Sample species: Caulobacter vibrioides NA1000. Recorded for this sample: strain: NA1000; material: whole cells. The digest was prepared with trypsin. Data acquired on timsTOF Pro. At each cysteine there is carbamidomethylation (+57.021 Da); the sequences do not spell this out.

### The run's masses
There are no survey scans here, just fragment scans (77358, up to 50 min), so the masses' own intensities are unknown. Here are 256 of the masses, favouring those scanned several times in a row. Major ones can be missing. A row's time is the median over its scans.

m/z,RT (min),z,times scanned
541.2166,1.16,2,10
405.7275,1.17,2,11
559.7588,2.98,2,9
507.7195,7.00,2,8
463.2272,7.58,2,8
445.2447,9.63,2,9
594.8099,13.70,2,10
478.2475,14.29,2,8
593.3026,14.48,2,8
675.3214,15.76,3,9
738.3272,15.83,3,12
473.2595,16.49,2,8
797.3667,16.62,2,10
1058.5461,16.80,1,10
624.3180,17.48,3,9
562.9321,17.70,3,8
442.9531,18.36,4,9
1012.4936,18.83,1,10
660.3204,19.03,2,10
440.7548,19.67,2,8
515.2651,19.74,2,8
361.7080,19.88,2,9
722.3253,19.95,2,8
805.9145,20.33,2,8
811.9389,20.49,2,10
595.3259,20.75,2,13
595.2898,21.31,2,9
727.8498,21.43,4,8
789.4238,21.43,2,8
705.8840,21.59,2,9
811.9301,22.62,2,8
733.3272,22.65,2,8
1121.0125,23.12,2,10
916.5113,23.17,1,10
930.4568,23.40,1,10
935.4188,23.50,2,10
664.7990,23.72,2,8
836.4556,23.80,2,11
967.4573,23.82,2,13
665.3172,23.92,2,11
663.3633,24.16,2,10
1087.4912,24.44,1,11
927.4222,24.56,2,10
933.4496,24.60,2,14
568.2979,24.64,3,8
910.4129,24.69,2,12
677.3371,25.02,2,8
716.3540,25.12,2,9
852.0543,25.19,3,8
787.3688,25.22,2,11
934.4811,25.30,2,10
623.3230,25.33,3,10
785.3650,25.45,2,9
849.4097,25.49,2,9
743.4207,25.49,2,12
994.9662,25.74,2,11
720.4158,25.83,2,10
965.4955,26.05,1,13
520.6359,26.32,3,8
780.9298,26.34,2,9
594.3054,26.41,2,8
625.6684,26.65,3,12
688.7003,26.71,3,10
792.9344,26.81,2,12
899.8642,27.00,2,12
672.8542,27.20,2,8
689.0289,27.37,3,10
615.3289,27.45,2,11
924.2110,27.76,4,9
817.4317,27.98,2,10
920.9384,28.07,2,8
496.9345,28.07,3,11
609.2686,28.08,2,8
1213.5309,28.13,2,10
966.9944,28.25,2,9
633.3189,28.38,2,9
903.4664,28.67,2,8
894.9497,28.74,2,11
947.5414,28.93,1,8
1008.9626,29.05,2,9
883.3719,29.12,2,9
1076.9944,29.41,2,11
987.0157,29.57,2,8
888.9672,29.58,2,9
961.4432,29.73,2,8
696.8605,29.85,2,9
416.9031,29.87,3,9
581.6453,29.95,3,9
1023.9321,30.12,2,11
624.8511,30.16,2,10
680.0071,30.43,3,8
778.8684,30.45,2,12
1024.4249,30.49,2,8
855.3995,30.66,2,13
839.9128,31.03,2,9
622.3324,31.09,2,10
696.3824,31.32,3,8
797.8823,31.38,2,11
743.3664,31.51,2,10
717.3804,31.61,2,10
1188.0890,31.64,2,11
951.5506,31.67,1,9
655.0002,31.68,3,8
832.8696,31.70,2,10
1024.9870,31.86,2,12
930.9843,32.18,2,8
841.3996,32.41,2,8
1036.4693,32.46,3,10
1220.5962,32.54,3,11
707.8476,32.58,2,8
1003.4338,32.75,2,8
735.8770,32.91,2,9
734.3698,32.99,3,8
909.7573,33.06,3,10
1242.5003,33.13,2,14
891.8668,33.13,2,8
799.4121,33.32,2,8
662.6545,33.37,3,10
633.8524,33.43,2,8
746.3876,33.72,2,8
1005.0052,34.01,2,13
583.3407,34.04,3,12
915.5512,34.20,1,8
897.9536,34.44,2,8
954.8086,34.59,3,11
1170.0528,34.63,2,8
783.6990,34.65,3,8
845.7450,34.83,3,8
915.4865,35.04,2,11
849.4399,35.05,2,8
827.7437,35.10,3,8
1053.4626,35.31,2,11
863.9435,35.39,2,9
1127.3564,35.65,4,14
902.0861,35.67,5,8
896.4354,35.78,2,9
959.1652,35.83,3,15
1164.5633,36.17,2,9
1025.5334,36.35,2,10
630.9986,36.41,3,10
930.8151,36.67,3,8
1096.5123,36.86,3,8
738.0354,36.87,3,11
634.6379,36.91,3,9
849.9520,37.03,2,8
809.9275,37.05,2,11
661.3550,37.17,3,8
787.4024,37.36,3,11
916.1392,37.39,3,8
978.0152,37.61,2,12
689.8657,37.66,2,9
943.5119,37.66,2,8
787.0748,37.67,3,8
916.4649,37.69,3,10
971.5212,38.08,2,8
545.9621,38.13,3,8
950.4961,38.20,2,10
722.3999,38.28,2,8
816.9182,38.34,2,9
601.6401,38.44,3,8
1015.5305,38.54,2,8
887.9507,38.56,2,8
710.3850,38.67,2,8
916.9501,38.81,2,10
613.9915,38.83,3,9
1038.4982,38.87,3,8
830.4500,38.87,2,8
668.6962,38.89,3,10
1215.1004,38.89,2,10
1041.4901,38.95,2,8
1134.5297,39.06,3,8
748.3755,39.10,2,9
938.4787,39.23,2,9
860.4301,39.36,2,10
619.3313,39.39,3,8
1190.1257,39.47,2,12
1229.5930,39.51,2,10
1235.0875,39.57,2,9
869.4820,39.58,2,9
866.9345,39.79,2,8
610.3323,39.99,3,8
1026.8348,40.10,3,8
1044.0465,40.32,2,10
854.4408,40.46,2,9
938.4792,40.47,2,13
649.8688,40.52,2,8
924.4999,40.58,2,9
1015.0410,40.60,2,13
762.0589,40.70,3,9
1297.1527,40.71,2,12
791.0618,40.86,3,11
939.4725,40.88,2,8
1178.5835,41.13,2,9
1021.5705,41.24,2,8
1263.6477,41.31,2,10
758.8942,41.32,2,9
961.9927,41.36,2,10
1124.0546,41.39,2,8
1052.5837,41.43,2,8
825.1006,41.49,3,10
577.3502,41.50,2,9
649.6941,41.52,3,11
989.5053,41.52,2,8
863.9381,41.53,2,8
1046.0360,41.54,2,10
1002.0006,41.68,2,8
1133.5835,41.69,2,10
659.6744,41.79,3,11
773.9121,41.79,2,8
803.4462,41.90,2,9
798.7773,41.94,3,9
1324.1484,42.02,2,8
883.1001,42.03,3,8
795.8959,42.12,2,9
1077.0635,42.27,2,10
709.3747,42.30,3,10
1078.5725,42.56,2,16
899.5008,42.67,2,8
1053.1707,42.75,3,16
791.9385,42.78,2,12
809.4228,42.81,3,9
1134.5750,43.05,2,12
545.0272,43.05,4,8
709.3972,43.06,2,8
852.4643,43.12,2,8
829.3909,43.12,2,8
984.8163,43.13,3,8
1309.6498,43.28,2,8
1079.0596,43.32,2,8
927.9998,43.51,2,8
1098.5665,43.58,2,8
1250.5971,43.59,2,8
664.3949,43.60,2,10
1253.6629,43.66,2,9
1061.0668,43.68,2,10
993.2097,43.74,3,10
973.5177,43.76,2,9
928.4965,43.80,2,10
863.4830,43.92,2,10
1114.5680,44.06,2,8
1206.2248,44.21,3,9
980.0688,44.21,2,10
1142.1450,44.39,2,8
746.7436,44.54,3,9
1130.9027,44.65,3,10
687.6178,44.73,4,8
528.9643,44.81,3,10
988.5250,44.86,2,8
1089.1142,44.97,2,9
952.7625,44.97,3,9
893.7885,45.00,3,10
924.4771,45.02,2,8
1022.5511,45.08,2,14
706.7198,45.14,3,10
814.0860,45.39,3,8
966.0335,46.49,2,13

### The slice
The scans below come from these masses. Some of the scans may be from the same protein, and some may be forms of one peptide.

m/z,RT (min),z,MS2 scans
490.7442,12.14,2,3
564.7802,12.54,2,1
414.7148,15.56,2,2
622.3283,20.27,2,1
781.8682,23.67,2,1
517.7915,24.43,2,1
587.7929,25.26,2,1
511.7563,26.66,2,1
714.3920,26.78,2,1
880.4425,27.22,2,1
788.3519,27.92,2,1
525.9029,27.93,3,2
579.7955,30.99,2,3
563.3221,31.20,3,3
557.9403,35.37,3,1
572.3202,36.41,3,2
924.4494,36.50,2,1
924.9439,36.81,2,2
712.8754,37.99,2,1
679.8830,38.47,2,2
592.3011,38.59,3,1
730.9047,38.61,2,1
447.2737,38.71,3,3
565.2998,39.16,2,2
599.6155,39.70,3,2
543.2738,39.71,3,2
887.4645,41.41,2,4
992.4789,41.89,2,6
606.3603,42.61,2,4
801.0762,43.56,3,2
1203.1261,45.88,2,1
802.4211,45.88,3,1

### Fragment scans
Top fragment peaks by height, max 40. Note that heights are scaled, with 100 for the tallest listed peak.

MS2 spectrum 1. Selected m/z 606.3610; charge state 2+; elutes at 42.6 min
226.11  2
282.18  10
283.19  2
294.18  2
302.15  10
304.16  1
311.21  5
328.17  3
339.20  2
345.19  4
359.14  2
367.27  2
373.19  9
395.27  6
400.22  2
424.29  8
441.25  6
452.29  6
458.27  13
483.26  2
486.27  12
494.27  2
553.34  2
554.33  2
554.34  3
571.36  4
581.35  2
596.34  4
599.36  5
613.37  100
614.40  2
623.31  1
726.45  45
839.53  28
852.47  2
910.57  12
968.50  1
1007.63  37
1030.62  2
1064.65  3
Proposed peptide: FGPALLPVIER
Estimated probability: 0.99
From: Conserved hypothetical membrane protein (CCNA_02278, A0A0H3CAA0)
Peaks accounted for: [(304.16, "y2"), (613.37, "y5"), (726.45, "y6"), (839.53, "y7"), (910.57, "y8"), (1007.63, "y9"), (1064.65, "y10"), (302.15, "b3"), (373.19, "b4"), (486.27, "b5"), (599.36, "b6"), (400.22, "y3-NH3"), (596.34, "y5-NH3"), (581.35, "b6-H2O"), (458.27, "a5"), (571.36, "a6"), (282.18, "int. PAL"), (339.20, "int. GPAL"), (395.27, "int. PALL")]

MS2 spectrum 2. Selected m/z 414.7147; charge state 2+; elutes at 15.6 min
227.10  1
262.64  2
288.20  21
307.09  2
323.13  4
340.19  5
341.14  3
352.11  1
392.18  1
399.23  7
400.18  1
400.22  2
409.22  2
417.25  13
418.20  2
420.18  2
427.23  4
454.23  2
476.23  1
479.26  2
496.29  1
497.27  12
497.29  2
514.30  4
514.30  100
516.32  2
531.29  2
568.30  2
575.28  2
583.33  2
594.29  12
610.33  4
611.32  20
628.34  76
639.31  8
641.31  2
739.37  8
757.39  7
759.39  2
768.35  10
Proposed peptide: AENPELR
Estimated probability: 0.99
From: Aconitate hydratase (acnA, A0A0H3CE29)
Peaks accounted for: [(288.20, "y2"), (417.25, "y3"), (514.30, "y4"), (628.34, "y5"), (757.39, "y6"), (399.23, "y3-H2O"), (400.22, "y3-NH3"), (496.29, "y4-H2O"), (497.27, "y4-NH3"), (610.33, "y5-H2O"), (611.32, "y5-NH3"), (739.37, "y6-H2O"), (340.19, "int. PEL"), (341.14, "int. ENP"), (454.23, "int. NPEL")]

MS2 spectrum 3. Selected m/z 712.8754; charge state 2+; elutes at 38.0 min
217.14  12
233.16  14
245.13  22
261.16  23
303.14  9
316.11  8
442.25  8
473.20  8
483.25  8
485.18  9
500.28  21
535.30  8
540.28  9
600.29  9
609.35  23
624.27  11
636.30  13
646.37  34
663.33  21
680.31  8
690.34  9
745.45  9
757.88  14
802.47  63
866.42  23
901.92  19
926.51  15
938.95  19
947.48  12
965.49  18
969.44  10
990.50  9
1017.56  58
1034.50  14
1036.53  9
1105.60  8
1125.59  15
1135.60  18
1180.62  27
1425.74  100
Proposed peptide: MLYSQGVSLDALK
Estimated probability: 0.99
From: Uronate isomerase (uxaC, B8H5V4)
Peaks accounted for: [(646.37, "y6"), (745.45, "y7"), (802.47, "y8"), (1017.56, "y10"), (1180.62, "y11"), (245.13, "b2"), (680.31, "b6"), (500.28, "y10-H2O^2+"), (217.14, "a2")]

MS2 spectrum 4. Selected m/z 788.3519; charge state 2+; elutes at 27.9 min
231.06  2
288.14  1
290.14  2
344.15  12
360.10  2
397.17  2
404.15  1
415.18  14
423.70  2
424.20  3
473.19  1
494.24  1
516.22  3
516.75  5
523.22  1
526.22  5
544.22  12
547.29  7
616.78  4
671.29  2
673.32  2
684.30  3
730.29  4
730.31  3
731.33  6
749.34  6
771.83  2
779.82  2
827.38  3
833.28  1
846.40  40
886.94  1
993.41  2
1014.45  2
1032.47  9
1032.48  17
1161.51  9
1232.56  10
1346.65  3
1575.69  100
Proposed peptide: DDLAEWPSDKEDR
Estimated probability: 0.99
From: Dual-specificity RNA methyltransferase RlmN (rlmN, B8GXM4)
Peaks accounted for: [(547.29, "y4"), (749.34, "y6"), (846.40, "y7"), (423.70, "y7^2+"), (1032.48, "y8"), (516.75, "y8^2+"), (1161.51, "y9"), (1232.56, "y10"), (616.78, "y10^2+"), (673.32, "y11^2+"), (231.06, "b2"), (344.15, "b3"), (415.18, "b4"), (544.22, "b5"), (730.31, "b6"), (731.33, "y6-H2O"), (1014.45, "y8-H2O"), (397.17, "b4-H2O"), (526.22, "b5-H2O"), (1575.69, "precursor")]

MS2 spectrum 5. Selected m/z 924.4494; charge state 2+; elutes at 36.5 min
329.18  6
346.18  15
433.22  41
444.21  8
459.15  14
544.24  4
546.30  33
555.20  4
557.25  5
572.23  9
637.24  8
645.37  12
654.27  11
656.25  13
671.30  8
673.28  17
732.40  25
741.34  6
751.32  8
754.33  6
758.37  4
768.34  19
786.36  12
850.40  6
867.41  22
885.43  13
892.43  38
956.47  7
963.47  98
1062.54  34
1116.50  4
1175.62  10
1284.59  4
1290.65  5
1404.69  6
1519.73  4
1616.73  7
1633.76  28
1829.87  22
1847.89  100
Proposed peptide: TINDNDLVACSVLSGNR
Estimated probability: 0.99
From: Aconitate hydratase (acnA, A0A0H3CE29)
Peaks accounted for: [(346.18, "y3"), (433.22, "y4"), (546.30, "y5"), (645.37, "y6"), (732.40, "y7"), (892.43, "y8"), (963.47, "y9"), (1062.54, "y10"), (1175.62, "y11"), (1290.65, "y12"), (1404.69, "y13"), (1519.73, "y14"), (1633.76, "y15"), (329.18, "b3"), (444.21, "b4"), (673.28, "b6"), (786.36, "b7"), (885.43, "b8"), (956.47, "b9"), (1116.50, "b10"), (1616.73, "y15-NH3"), (656.25, "b6-NH3"), (1284.59, "b12-H2O"), (758.37, "a7"), (1847.89, "precursor"), (459.15, "int. NDND")]

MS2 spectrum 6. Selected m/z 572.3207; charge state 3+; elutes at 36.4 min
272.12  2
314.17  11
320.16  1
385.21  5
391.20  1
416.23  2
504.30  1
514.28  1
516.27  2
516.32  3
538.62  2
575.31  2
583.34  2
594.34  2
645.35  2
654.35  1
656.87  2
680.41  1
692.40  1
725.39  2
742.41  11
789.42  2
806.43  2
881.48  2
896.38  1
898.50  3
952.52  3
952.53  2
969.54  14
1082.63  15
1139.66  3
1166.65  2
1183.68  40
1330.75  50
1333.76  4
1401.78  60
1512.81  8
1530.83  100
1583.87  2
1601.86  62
Proposed peptide: LAEAFTIARPEIVER
Estimated probability: 0.99
From: Dual-specificity RNA methyltransferase RlmN (rlmN, B8GXM4)
Peaks accounted for: [(516.32, "y4"), (645.35, "y5"), (742.41, "y6"), (898.50, "y7"), (969.54, "y8"), (1082.63, "y9"), (1183.68, "y10"), (1330.75, "y11"), (1401.78, "y12"), (1530.83, "y13"), (1601.86, "y14"), (314.17, "b3"), (385.21, "b4"), (656.87, "b12^2+"), (725.39, "y6-NH3"), (881.48, "y7-NH3"), (952.52, "y8-NH3"), (1166.65, "y10-NH3"), (583.34, "y10-H2O^2+"), (692.40, "y12-H2O^2+"), (1512.81, "y13-H2O"), (1583.87, "y14-H2O"), (272.12, "int. AEA"), (320.16, "int. AFT")]

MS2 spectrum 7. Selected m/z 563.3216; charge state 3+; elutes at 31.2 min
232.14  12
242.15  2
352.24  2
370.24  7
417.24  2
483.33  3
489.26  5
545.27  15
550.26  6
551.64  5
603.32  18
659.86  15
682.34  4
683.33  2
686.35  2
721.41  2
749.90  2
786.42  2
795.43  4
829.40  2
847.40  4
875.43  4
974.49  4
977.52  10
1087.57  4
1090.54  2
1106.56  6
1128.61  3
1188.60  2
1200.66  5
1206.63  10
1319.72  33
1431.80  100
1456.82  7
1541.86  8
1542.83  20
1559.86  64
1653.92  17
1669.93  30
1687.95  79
Proposed peptide: KQLIVELYRPTDGR
Estimated probability: 0.99
From: Aconitate hydratase (acnA, A0A0H3CE29)
Peaks accounted for: [(232.14, "y2"), (545.27, "y5"), (977.52, "y8"), (489.26, "y8^2+"), (1106.56, "y9"), (603.32, "y10^2+"), (659.86, "y11^2+"), (1431.80, "y12"), (1559.86, "y13"), (370.24, "b3"), (483.33, "b4"), (1456.82, "b12"), (847.40, "y7-NH3"), (1188.60, "y10-NH3"), (1541.86, "y13-H2O"), (1542.83, "y13-NH3"), (352.24, "b3-H2O"), (1687.95, "precursor"), (242.15, "int. QL")]

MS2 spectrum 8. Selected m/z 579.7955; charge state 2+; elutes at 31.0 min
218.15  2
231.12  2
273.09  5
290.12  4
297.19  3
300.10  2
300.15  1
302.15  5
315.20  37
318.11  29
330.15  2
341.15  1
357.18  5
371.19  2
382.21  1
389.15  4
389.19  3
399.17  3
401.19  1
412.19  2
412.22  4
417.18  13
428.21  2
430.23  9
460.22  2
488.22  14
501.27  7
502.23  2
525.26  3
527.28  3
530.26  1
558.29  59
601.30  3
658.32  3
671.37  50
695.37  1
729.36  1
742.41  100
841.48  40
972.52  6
Proposed peptide: DAMVALGADPAK
Estimated probability: 0.99
From: Aconitate hydratase (acnA, A0A0H3CE29)
Peaks accounted for: [(218.15, "y2"), (315.20, "y3"), (430.23, "y4"), (501.27, "y5"), (558.29, "y6"), (671.37, "y7"), (742.41, "y8"), (841.48, "y9"), (972.52, "y10"), (318.11, "b3"), (417.18, "b4"), (488.22, "b5"), (601.30, "b6"), (658.32, "b7"), (729.36, "b8"), (297.19, "y3-H2O"), (412.22, "y4-H2O"), (300.10, "b3-H2O"), (399.17, "b4-H2O"), (290.12, "a3"), (389.19, "a4"), (460.22, "a5"), (231.12, "int. MV"), (302.15, "int. AMV"), (357.18, "int. LGAD")]

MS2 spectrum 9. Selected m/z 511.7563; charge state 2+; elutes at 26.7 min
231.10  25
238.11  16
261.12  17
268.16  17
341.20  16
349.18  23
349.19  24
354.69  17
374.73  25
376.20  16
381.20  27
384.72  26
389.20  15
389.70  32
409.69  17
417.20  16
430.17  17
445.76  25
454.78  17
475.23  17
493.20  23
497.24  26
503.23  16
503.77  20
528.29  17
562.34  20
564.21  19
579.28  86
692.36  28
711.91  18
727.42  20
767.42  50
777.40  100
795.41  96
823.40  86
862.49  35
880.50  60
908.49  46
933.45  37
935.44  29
Proposed peptide: AQMLTEMAK
Estimated probability: 0.99
From: Uronate isomerase (uxaC, B8H5V4)
Peaks accounted for: [(349.19, "y3"), (579.28, "y5"), (692.36, "y6"), (823.40, "y7"), (933.45, "y8-H2O"), (503.23, "precursor-NH3^2+"), (475.23, "int. MLTE")]

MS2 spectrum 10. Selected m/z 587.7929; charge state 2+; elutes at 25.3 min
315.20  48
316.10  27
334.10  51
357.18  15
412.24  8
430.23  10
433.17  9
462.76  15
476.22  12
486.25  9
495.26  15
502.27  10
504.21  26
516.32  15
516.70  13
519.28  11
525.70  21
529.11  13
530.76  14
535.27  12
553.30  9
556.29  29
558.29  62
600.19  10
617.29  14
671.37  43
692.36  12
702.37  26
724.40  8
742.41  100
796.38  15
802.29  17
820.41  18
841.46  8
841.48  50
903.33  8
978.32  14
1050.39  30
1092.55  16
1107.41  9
Against scan 8, this peptide measures about 15.99 Da heavier. Shared peaks include that scan's y3, y4, y6, y7, y8 and y9. Shifted by that mass: that scan's b3 to 334.10, b4 to 433.17, b5 to 504.21, b6 to 617.29.
Proposed peptide: DAM[+15.9949]VALGADPAK
Estimated probability: 0.99
From: Aconitate hydratase (acnA, A0A0H3CE29)
Peaks accounted for: [(315.20, "y3"), (430.23, "y4"), (558.29, "y6"), (671.37, "y7"), (742.41, "y8"), (841.48, "y9"), (334.10, "b3"), (433.17, "b4"), (504.21, "b5"), (617.29, "b6"), (724.40, "y8-H2O"), (412.24, "y9-H2O^2+"), (486.25, "y10-NH3^2+"), (316.10, "b3-H2O"), (553.30, "b6-CH4SO"), (796.38, "b9-CH4SO"), (476.22, "a5"), (357.18, "int. LGAD")]

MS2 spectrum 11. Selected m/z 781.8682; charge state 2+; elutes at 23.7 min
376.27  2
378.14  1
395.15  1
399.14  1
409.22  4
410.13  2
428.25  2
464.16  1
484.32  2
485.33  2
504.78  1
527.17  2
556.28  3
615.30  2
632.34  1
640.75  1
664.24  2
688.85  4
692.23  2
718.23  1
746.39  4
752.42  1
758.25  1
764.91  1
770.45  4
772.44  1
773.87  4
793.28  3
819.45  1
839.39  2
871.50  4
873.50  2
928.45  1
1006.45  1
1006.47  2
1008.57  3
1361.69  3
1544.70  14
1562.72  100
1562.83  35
Proposed peptide: CSFCHTGTQPLVR
Estimated probability: 0.70
Not ruled out: none of these (0.30)
From: Dual-specificity RNA methyltransferase RlmN (rlmN, B8GXM4), if the peptide is right
Peaks accounted for: [(484.32, "y4"), (770.45, "y7"), (871.50, "y8"), (1008.57, "y9"), (504.78, "y9^2+"), (692.23, "b5"), (793.28, "b6"), (1562.72, "precursor")]

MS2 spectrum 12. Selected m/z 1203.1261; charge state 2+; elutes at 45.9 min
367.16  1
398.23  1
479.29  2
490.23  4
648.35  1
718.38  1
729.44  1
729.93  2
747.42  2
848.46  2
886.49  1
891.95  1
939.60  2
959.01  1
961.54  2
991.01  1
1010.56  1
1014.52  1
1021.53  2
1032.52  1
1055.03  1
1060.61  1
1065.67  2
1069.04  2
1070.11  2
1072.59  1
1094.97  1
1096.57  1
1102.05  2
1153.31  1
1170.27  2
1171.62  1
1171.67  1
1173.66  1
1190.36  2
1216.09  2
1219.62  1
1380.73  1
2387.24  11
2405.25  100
Proposed peptide: LTGAM[+15.9949]PEGATATDLVLTVTQMLR
Estimated probability: 0.90
From: Aconitate hydratase (acnA, A0A0H3CE29)
Peaks accounted for: [(648.35, "y5"), (747.42, "y6"), (848.46, "y7"), (961.54, "y8"), (1060.61, "y9"), (490.23, "b5")]

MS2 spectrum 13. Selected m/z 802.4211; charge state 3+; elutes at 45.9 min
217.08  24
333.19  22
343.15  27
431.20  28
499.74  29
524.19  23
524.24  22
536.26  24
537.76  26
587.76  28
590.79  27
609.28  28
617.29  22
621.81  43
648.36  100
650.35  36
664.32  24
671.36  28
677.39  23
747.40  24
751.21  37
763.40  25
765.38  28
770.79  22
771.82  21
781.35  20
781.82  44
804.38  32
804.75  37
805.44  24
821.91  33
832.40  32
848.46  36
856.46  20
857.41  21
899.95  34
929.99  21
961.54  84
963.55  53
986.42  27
Same neutral mass as scan 12, at another charge and at about the same time. Shared peaks include that scan's y5, y7 and y8.
Proposed peptide: LTGAM[+15.9949]PEGATATDLVLTVTQMLR
Estimated probability: 0.60
Not ruled out: none of these (0.40)
From: Aconitate hydratase (acnA, A0A0H3CE29), if the peptide is right
Peaks accounted for: [(648.36, "y5"), (747.40, "y6"), (848.46, "y7"), (961.54, "y8")]

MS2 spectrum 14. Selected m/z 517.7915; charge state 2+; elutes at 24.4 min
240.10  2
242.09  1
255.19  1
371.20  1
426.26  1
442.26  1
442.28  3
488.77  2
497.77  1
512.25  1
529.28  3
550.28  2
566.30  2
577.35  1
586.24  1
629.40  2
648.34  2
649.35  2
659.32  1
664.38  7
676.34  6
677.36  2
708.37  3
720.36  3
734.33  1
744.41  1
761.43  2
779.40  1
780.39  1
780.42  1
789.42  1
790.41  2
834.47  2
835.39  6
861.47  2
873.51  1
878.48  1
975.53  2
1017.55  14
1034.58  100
Proposed peptide: RVDSAFLAR
Estimated probability: 0.90
From: Uronate isomerase (uxaC, B8H5V4)
Peaks accounted for: [(577.35, "y5"), (664.38, "y6"), (779.40, "y7"), (878.48, "y8"), (371.20, "b3"), (529.28, "b5"), (676.34, "b6"), (789.42, "b7"), (512.25, "b5-NH3"), (659.32, "b6-NH3"), (648.34, "a6"), (761.43, "a7"), (1034.58, "precursor")]

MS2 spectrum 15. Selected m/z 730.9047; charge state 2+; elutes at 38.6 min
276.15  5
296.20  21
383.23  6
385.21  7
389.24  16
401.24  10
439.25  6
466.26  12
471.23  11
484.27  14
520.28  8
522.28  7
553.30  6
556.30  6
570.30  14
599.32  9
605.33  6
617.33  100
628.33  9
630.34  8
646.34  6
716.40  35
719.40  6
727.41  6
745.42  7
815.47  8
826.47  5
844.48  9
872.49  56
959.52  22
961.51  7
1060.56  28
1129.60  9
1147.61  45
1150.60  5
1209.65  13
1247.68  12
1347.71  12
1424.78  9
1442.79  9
Proposed peptide: ITVSTSGVVPMLEK
Estimated probability: 0.99
From: Dual-specificity RNA methyltransferase RlmN (rlmN, B8GXM4)
Peaks accounted for: [(276.15, "y2"), (389.24, "y3"), (520.28, "y4"), (617.33, "y5"), (716.40, "y6"), (815.47, "y7"), (872.49, "y8"), (959.52, "y9"), (1060.56, "y10"), (1147.61, "y11"), (1347.71, "y13"), (401.24, "b4"), (646.34, "b7"), (745.42, "b8"), (844.48, "b9"), (599.32, "y5-H2O"), (522.28, "y10-NH3^2+"), (1129.60, "y11-H2O"), (296.20, "b3-H2O"), (383.23, "b4-H2O"), (484.27, "b5-H2O"), (628.33, "b7-H2O"), (727.41, "b8-H2O"), (826.47, "b9-H2O"), (471.23, "int. PMLE")]

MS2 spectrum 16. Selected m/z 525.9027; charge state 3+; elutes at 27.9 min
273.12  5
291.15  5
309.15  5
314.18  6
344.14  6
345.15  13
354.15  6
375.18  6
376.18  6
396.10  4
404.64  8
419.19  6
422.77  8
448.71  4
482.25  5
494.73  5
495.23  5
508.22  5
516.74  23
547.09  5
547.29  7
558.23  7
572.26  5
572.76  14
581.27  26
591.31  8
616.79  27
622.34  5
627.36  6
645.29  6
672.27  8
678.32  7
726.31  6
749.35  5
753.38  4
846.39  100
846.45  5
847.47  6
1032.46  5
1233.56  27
Same neutral mass as scan 4, at another charge and at about the same time. The peaks in common include scan 4's b3, y4, y6, y7, y8, y8^2+ and y10^2+.
Proposed peptide: DDLAEWPSDKEDR
Estimated probability: 0.99
From: Dual-specificity RNA methyltransferase RlmN (rlmN, B8GXM4)
Peaks accounted for: [(419.19, "y3"), (547.29, "y4"), (749.35, "y6"), (375.18, "y6^2+"), (846.39, "y7"), (1032.46, "y8"), (516.74, "y8^2+"), (581.27, "y9^2+"), (616.79, "y10^2+"), (344.14, "b3"), (273.12, "y2-NH3"), (645.29, "y5-NH3"), (572.26, "y9-H2O^2+"), (572.76, "y9-NH3^2+")]

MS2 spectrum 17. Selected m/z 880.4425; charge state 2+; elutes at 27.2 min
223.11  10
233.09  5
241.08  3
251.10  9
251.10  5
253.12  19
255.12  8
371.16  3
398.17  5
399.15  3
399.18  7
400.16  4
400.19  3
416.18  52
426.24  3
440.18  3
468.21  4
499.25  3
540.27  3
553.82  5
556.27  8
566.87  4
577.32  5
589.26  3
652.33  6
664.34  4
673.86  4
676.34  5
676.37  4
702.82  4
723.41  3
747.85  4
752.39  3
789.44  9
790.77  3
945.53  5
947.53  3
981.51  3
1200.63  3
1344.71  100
Proposed peptide: no reliable match

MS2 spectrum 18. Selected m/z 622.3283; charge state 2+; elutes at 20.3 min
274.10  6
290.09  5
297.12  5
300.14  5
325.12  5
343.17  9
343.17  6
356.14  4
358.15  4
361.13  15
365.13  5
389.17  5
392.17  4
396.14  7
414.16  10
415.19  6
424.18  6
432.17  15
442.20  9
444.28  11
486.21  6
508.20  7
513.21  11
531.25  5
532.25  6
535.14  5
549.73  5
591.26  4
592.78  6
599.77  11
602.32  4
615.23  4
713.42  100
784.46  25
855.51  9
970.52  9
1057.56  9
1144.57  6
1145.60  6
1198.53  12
Proposed peptide: VSSDAAPATPVTK
Estimated probability: 0.99
From: Dual-specificity RNA methyltransferase RlmN (rlmN, B8GXM4)
Peaks accounted for: [(444.28, "y4"), (713.42, "y7"), (784.46, "y8"), (855.51, "y9"), (970.52, "y10"), (1057.56, "y11"), (1144.57, "y12"), (531.25, "b6"), (442.20, "b5-H2O"), (274.10, "int. SDA"), (361.13, "int. SSDA")]

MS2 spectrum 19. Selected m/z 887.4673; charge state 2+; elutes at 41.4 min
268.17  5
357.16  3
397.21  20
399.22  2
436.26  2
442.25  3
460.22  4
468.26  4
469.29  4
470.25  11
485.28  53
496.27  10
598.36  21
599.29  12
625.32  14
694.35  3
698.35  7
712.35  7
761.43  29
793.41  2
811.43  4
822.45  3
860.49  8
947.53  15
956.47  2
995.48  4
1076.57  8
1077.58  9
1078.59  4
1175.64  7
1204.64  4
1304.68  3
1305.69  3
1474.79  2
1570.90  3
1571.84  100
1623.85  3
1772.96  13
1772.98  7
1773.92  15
Proposed peptide: MAPGIEVESVYIPGVGR
Estimated probability: 0.99
From: Dual-specificity RNA methyltransferase RlmN (rlmN, B8GXM4)
Peaks accounted for: [(485.28, "y5"), (598.36, "y6"), (761.43, "y7"), (860.49, "y8"), (947.53, "y9"), (1076.57, "y10"), (1175.64, "y11"), (1304.68, "y12"), (1474.79, "y14"), (1571.84, "y15"), (357.16, "b4"), (470.25, "b5"), (599.29, "b6"), (698.35, "b7"), (468.26, "y5-NH3"), (995.48, "b10-H2O"), (442.25, "a5"), (1773.92, "precursor"), (268.17, "int. PGI"), (397.21, "int. PGIE"), (496.27, "int. PGIEV"), (625.32, "int. PGIEVE"), (1077.58, "y10 iso1"), (1305.69, "y12 iso1")]

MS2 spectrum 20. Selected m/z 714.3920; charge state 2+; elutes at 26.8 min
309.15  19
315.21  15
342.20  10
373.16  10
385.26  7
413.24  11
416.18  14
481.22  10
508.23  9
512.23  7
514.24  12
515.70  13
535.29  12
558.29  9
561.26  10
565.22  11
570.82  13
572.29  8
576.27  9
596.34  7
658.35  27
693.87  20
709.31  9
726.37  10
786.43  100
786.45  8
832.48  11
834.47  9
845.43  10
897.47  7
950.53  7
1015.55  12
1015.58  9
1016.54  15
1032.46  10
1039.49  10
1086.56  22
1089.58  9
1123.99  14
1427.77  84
Proposed peptide: IDLATQPIGQ[+0.9840]DKK
Estimated probability: 0.40
Not ruled out: none of these (0.60)
From: Aconitate hydratase (acnA, A0A0H3CE29), if the peptide is right
Peaks accounted for: [(786.43, "y7"), (1015.55, "y9"), (1086.56, "y10"), (342.20, "b3"), (413.24, "b4"), (558.29, "y5-H2O"), (897.47, "y8-NH3"), (834.47, "b8-H2O"), (1427.77, "precursor"), (512.23, "int. PIGQ[+0.9840]D"), (1016.54, "y9 iso1")]

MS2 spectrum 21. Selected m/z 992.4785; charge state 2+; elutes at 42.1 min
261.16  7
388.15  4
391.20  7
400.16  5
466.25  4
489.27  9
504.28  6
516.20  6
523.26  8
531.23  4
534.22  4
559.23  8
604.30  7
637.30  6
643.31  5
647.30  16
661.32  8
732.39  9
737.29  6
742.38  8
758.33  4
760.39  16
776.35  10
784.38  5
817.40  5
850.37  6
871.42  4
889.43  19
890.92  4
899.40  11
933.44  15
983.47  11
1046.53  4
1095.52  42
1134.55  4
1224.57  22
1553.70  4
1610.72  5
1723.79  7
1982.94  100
Proposed peptide: FLIDN[+0.9840]GVEPVDFNGYGAR
Estimated probability: 0.99
From: Aconitate hydratase (acnA, A0A0H3CE29)
Peaks accounted for: [(466.25, "y4"), (523.26, "y5"), (637.30, "y6"), (784.38, "y7"), (899.40, "y8"), (1095.52, "y10"), (1224.57, "y11"), (1610.72, "y15"), (1723.79, "y16"), (261.16, "b2"), (489.27, "b4"), (604.30, "b5"), (661.32, "b6"), (760.39, "b7"), (889.43, "b8"), (643.31, "b6-H2O"), (742.38, "b7-H2O"), (871.42, "b8-H2O"), (732.39, "a7"), (983.47, "precursor-H2O^2+")]

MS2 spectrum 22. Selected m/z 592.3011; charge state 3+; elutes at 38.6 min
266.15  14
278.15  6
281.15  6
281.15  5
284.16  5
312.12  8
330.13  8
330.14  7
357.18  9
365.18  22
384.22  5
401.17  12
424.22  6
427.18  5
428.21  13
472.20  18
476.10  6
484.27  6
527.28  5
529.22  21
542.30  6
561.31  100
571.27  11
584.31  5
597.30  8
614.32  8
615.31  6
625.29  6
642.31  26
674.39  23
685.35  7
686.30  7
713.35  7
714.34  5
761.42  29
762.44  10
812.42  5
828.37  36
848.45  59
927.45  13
Proposed peptide: AAEEAGLADVSSLPVSMK
Estimated probability: 0.99
From: Aconitate hydratase (acnA, A0A0H3CE29)
Peaks accounted for: [(278.15, "y2"), (365.18, "y3"), (561.31, "y5"), (281.15, "y5^2+"), (674.39, "y6"), (761.42, "y7"), (848.45, "y8"), (401.17, "b4"), (472.20, "b5"), (529.22, "b6"), (642.31, "b7"), (713.35, "b8"), (828.37, "b9"), (927.45, "b10"), (614.32, "a7"), (685.35, "a8"), (266.15, "int. PVS-H2O"), (284.16, "int. PVS"), (312.12, "int. AEE-H2O"), (330.13, "int. AEE"), (357.18, "int. GLAD")]

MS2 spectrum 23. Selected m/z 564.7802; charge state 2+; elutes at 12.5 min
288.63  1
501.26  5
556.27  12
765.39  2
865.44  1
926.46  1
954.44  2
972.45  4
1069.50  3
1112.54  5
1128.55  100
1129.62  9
Proposed peptide: RGNHQVMMR
Estimated probability: 0.90
From: Aconitate hydratase (acnA, A0A0H3CE29)
Peaks accounted for: [(972.45, "y8"), (954.44, "b8"), (288.63, "b5-NH3^2+"), (556.27, "precursor-NH3^2+"), (1128.55, "precursor")]

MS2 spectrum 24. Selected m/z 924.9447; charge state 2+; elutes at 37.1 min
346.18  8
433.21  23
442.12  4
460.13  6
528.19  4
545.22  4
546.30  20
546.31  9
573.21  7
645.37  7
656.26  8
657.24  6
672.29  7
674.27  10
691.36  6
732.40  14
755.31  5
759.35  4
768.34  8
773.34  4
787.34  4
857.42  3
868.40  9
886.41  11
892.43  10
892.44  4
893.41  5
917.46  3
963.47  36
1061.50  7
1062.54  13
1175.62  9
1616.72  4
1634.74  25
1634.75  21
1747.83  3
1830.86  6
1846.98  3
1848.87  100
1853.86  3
Against scan 5, this peptide measures about 0.99 Da heavier. Shared peaks include that scan's y4, y5, y6, y7, y8, y9, y10 and y11. Moved by the same mass: that scan's b6 to 674.27, b7 to 787.34, b8 to 886.41, y15 to 1634.74.
Proposed peptide: TIN[+0.9840]DNDLVACSVLSGNR
Estimated probability: 0.75
Not ruled out: TINDN[+0.9840]DLVACSVLSGNR (0.20)
From: Aconitate hydratase (acnA, A0A0H3CE29)
Peaks accounted for, assuming the first: [(346.18, "y3"), (433.21, "y4"), (546.30, "y5"), (645.37, "y6"), (732.40, "y7"), (892.43, "y8"), (963.47, "y9"), (1062.54, "y10"), (1175.62, "y11"), (1634.74, "y15"), (1747.83, "y16"), (674.27, "b6"), (787.34, "b7"), (886.41, "b8"), (1616.72, "y15-H2O"), (656.26, "b6-H2O"), (657.24, "b6-NH3"), (868.40, "b8-H2O"), (759.35, "a7"), (1848.87, "precursor"), (460.13, "int. N[+0.9840]DND")]

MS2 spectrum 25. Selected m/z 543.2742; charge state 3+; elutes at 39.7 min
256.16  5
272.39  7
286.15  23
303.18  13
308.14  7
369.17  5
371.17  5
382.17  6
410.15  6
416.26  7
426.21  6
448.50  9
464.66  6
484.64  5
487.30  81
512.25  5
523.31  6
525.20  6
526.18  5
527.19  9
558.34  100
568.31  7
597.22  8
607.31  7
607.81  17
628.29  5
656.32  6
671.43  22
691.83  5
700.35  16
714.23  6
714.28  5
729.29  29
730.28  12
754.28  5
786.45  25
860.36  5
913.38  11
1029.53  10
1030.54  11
Proposed peptide: DIWPSNEDIAALQR
Estimated probability: 0.99
From: Aconitate hydratase (acnA, A0A0H3CE29)
Peaks accounted for: [(303.18, "y2"), (416.26, "y3"), (487.30, "y4"), (558.34, "y5"), (671.43, "y6"), (786.45, "y7"), (1029.53, "y9"), (607.31, "y11^2+"), (700.35, "y12^2+"), (512.25, "b4"), (286.15, "y2-NH3"), (691.83, "y12-NH3^2+"), (1030.54, "y9 iso1")]

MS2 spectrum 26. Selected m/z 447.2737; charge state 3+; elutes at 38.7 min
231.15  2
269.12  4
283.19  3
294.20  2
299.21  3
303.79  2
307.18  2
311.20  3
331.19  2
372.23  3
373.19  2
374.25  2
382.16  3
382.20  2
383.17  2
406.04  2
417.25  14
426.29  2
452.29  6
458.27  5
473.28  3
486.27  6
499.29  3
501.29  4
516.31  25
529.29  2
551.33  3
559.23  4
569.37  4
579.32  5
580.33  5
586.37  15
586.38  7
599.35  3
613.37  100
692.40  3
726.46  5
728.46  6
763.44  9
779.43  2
Relative to scan 1, this peptide measures about 128.09 Da heavier. Recurring here: that scan's y5 and y6. Shifted by that mass: that scan's b4 to 501.29 (b5 here).
Proposed peptide: KFGPALLPVIER
Estimated probability: 0.90
From: Conserved hypothetical membrane protein (CCNA_02278, A0A0H3CAA0)
Peaks accounted for: [(417.25, "y3"), (516.31, "y4"), (613.37, "y5"), (307.18, "y5^2+"), (726.46, "y6"), (501.29, "b5"), (499.29, "y4-NH3"), (373.19, "int. FGPA")]

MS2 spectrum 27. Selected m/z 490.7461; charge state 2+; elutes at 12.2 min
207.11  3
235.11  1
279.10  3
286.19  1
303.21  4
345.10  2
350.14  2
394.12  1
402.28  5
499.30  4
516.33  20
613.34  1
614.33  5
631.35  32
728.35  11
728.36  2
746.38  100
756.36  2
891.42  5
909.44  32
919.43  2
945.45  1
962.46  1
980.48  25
Proposed peptide: AYDDNVKR
Estimated probability: 0.99
From: Aconitate hydratase (acnA, A0A0H3CE29)
Peaks accounted for: [(303.21, "y2"), (402.28, "y3"), (516.33, "y4"), (631.35, "y5"), (746.38, "y6"), (909.44, "y7"), (235.11, "b2"), (350.14, "b3"), (286.19, "y2-NH3"), (499.30, "y4-NH3"), (613.34, "y5-H2O"), (614.33, "y5-NH3"), (207.11, "a2"), (980.48, "precursor"), (279.10, "int. YD"), (345.10, "int. DDN"), (394.12, "int. YDD")]

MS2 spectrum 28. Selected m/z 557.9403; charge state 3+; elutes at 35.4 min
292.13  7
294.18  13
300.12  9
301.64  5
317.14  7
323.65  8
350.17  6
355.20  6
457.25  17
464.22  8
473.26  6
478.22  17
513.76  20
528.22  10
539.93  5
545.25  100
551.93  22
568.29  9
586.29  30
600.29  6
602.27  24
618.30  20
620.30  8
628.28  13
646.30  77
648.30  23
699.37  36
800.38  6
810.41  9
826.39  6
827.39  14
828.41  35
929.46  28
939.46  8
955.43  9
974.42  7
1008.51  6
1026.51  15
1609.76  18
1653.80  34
Proposed peptide: CRIDTPTELEYFK
Estimated probability: 0.99
From: Aconitate hydratase (acnA, A0A0H3CE29)
Peaks accounted for: [(294.18, "y2"), (457.25, "y3"), (586.29, "y4"), (699.37, "y5"), (828.41, "y6"), (929.46, "y7"), (1026.51, "y8"), (513.76, "y8^2+"), (317.14, "b2"), (545.25, "b4"), (646.30, "b5"), (323.65, "b5^2+"), (810.41, "y6-H2O"), (1008.51, "y8-H2O"), (300.12, "b2-NH3"), (528.22, "b4-NH3"), (628.28, "b5-H2O"), (826.39, "b7-H2O"), (955.43, "b8-H2O"), (478.22, "b8-H2O^2+"), (618.30, "a5"), (551.93, "precursor-H2O^3+")]

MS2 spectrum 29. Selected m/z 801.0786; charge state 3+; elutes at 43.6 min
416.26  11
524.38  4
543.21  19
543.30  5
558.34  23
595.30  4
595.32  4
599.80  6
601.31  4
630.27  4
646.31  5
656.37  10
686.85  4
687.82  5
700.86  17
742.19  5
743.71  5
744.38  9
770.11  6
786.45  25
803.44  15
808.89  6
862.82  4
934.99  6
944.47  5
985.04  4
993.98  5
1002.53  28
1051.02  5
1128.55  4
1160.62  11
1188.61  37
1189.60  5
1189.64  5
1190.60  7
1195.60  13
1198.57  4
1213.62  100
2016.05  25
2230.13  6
Relative to scan 25, the neutral mass is about 773.41 Da heavier. Recurring here: that scan's y3, y5 and y7.
Proposed peptide: GNDVFLKDIWPSNEDIAALQR
Estimated probability: 0.99
From: Aconitate hydratase (acnA, A0A0H3CE29)
Peaks accounted for: [(416.26, "y3"), (558.34, "y5"), (786.45, "y7"), (1213.62, "y11"), (934.99, "y16^2+"), (2016.05, "y17"), (2230.13, "y19"), (646.31, "b6"), (1002.53, "b9"), (1188.61, "b10"), (686.85, "b12^2+"), (1195.60, "y11-H2O")]

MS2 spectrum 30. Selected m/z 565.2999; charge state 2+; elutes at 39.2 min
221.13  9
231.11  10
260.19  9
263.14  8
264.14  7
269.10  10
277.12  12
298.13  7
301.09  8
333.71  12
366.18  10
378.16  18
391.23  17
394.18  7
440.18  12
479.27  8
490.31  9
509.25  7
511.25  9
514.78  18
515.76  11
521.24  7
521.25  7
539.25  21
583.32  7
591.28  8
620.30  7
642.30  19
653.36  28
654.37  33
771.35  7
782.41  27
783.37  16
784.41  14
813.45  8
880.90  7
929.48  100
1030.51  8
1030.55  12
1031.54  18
Proposed peptide: VTFEYVMLK
Estimated probability: 0.99
From: Dual-specificity RNA methyltransferase RlmN (rlmN, B8GXM4)
Peaks accounted for: [(260.19, "y2"), (391.23, "y3"), (490.31, "y4"), (653.36, "y5"), (782.41, "y6"), (929.48, "y7"), (1030.51, "y8"), (515.76, "y8^2+"), (378.16, "int. TFE")]

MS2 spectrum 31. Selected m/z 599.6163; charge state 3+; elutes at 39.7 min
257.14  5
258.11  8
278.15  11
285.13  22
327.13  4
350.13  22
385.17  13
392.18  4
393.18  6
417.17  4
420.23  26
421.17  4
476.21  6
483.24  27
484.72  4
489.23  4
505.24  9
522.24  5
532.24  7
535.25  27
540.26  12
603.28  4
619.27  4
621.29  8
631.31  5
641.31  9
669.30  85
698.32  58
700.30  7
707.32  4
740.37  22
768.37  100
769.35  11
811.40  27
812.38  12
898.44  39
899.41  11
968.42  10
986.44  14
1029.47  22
Proposed peptide: HFPTGEVMSIYDAAMK
Estimated probability: 0.99
From: Aconitate hydratase (acnA, A0A0H3CE29)
Peaks accounted for: [(278.15, "y2"), (420.23, "y4"), (535.25, "y5"), (698.32, "y6"), (811.40, "y7"), (898.44, "y8"), (1029.47, "y9"), (285.13, "b2"), (483.24, "b4"), (540.26, "b5"), (669.30, "b6"), (768.37, "b7"), (899.41, "b8"), (986.44, "b9"), (522.24, "b5-H2O"), (968.42, "b9-H2O"), (484.72, "b9-H2O^2+"), (257.14, "a2"), (641.31, "a6"), (740.37, "a7"), (385.17, "int. PTGE"), (392.18, "int. IYD"), (421.17, "int. YDAA")]

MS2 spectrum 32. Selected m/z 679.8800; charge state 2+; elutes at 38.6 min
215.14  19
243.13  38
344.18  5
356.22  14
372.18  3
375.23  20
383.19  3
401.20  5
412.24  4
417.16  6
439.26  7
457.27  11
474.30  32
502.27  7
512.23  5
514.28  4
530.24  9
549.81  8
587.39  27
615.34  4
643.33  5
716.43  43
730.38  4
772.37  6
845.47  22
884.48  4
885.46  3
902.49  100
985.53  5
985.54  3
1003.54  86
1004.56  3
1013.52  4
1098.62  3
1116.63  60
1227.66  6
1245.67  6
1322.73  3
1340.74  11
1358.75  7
Proposed peptide: LELTGEEIVSIR
Estimated probability: 0.99
From: Aconitate hydratase (acnA, A0A0H3CE29)
Peaks accounted for: [(375.23, "y3"), (474.30, "y4"), (587.39, "y5"), (716.43, "y6"), (845.47, "y7"), (902.49, "y8"), (1003.54, "y9"), (502.27, "y9^2+"), (1116.63, "y10"), (1245.67, "y11"), (243.13, "b2"), (356.22, "b3"), (457.27, "b4"), (514.28, "b5"), (643.33, "b6"), (772.37, "b7"), (885.46, "b8"), (884.48, "y8-H2O"), (985.53, "y9-H2O"), (1098.62, "y10-H2O"), (549.81, "y10-H2O^2+"), (1227.66, "y11-H2O"), (439.26, "b4-H2O"), (215.14, "a2"), (615.34, "a6"), (1358.75, "precursor"), (344.18, "int. ELT"), (372.18, "int. EEI"), (401.20, "int. ELTG"), (417.16, "int. TGEE")]

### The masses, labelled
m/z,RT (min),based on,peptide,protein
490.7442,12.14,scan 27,AYDDNVKR,acnA
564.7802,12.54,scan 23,RGNHQVMMR,acnA
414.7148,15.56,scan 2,AENPELR,acnA
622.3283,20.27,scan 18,VSSDAAPATPVTK,rlmN
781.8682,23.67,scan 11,CSFCHTGTQPLVR (uncertain),"rlmN, if the peptide is right"
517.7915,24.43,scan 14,RVDSAFLAR,uxaC
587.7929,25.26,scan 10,DAM[+15.9949]VALGADPAK,acnA
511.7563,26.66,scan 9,AQMLTEMAK,uxaC
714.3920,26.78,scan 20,IDLATQPIGQ[+0.9840]DKK (only a guess),"acnA, if the peptide is right"
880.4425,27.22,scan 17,unassigned,-
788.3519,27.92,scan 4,DDLAEWPSDKEDR,rlmN
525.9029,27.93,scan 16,DDLAEWPSDKEDR,rlmN
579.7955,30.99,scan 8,DAMVALGADPAK,acnA
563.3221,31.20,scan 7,KQLIVELYRPTDGR,acnA
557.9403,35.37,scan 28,CRIDTPTELEYFK,acnA
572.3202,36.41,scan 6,LAEAFTIARPEIVER,rlmN
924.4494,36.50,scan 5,TINDNDLVACSVLSGNR,acnA
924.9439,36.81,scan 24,TIN[+0.9840]DNDLVACSVLSGNR (site uncertain),acnA
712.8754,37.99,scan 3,MLYSQGVSLDALK,uxaC
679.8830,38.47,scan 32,LELTGEEIVSIR,acnA
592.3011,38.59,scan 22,AAEEAGLADVSSLPVSMK,acnA
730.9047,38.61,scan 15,ITVSTSGVVPMLEK,rlmN
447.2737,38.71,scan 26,KFGPALLPVIER,Conserved hypothetical membrane protein (A0A0H3CAA0)
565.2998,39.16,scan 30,VTFEYVMLK,rlmN
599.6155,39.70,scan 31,HFPTGEVMSIYDAAMK,acnA
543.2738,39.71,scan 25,DIWPSNEDIAALQR,acnA
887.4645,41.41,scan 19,MAPGIEVESVYIPGVGR,rlmN
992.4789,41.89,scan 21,FLIDN[+0.9840]GVEPVDFNGYGAR,acnA
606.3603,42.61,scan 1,FGPALLPVIER,Conserved hypothetical membrane protein (A0A0H3CAA0)
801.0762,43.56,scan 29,GNDVFLKDIWPSNEDIAALQR,acnA
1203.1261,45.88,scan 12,LTGAM[+15.9949]PEGATATDLVLTVTQMLR,acnA
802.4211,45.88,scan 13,LTGAM[+15.9949]PEGATATDLVLTVTQMLR (uncertain),"acnA, if the peptide is right"

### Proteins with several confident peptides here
- Scans 1 and 26: 2 peptides of Conserved hypothetical membrane protein (CCNA_02278, A0A0H3CAA0). These scans cover residues 157-168 of its 202 residues.
- Scans 2, 5, 7, 8, 10, 12, 21, 22, 23, 24, 25, 27, 28, 29, 31 and 32: 14 peptides of Aconitate hydratase (acnA, A0A0H3CE29). These scans cover residues 27-44, 107-118, 143-150, 256-278, 407-413, 519-535, 580-600, 694-720, 743-758, 826-837, 846-859 and 867-879 of its 895 residues. Scans 13 and 20 may belong here too.
- Scans 3, 9 and 14: 3 peptides of Uronate isomerase (uxaC, B8H5V4). These scans cover residues 70-82, 287-295 and 432-440 of its 487 residues.
- Scans 4, 6, 15, 16, 18, 19 and 30: 6 peptides of Dual-specificity RNA methyltransferase RlmN (rlmN, B8GXM4). These scans cover residues 10-22, 83-97, 111-127, 171-183, 223-236 and 288-296 of its 404 residues. Scan 11 may belong here too.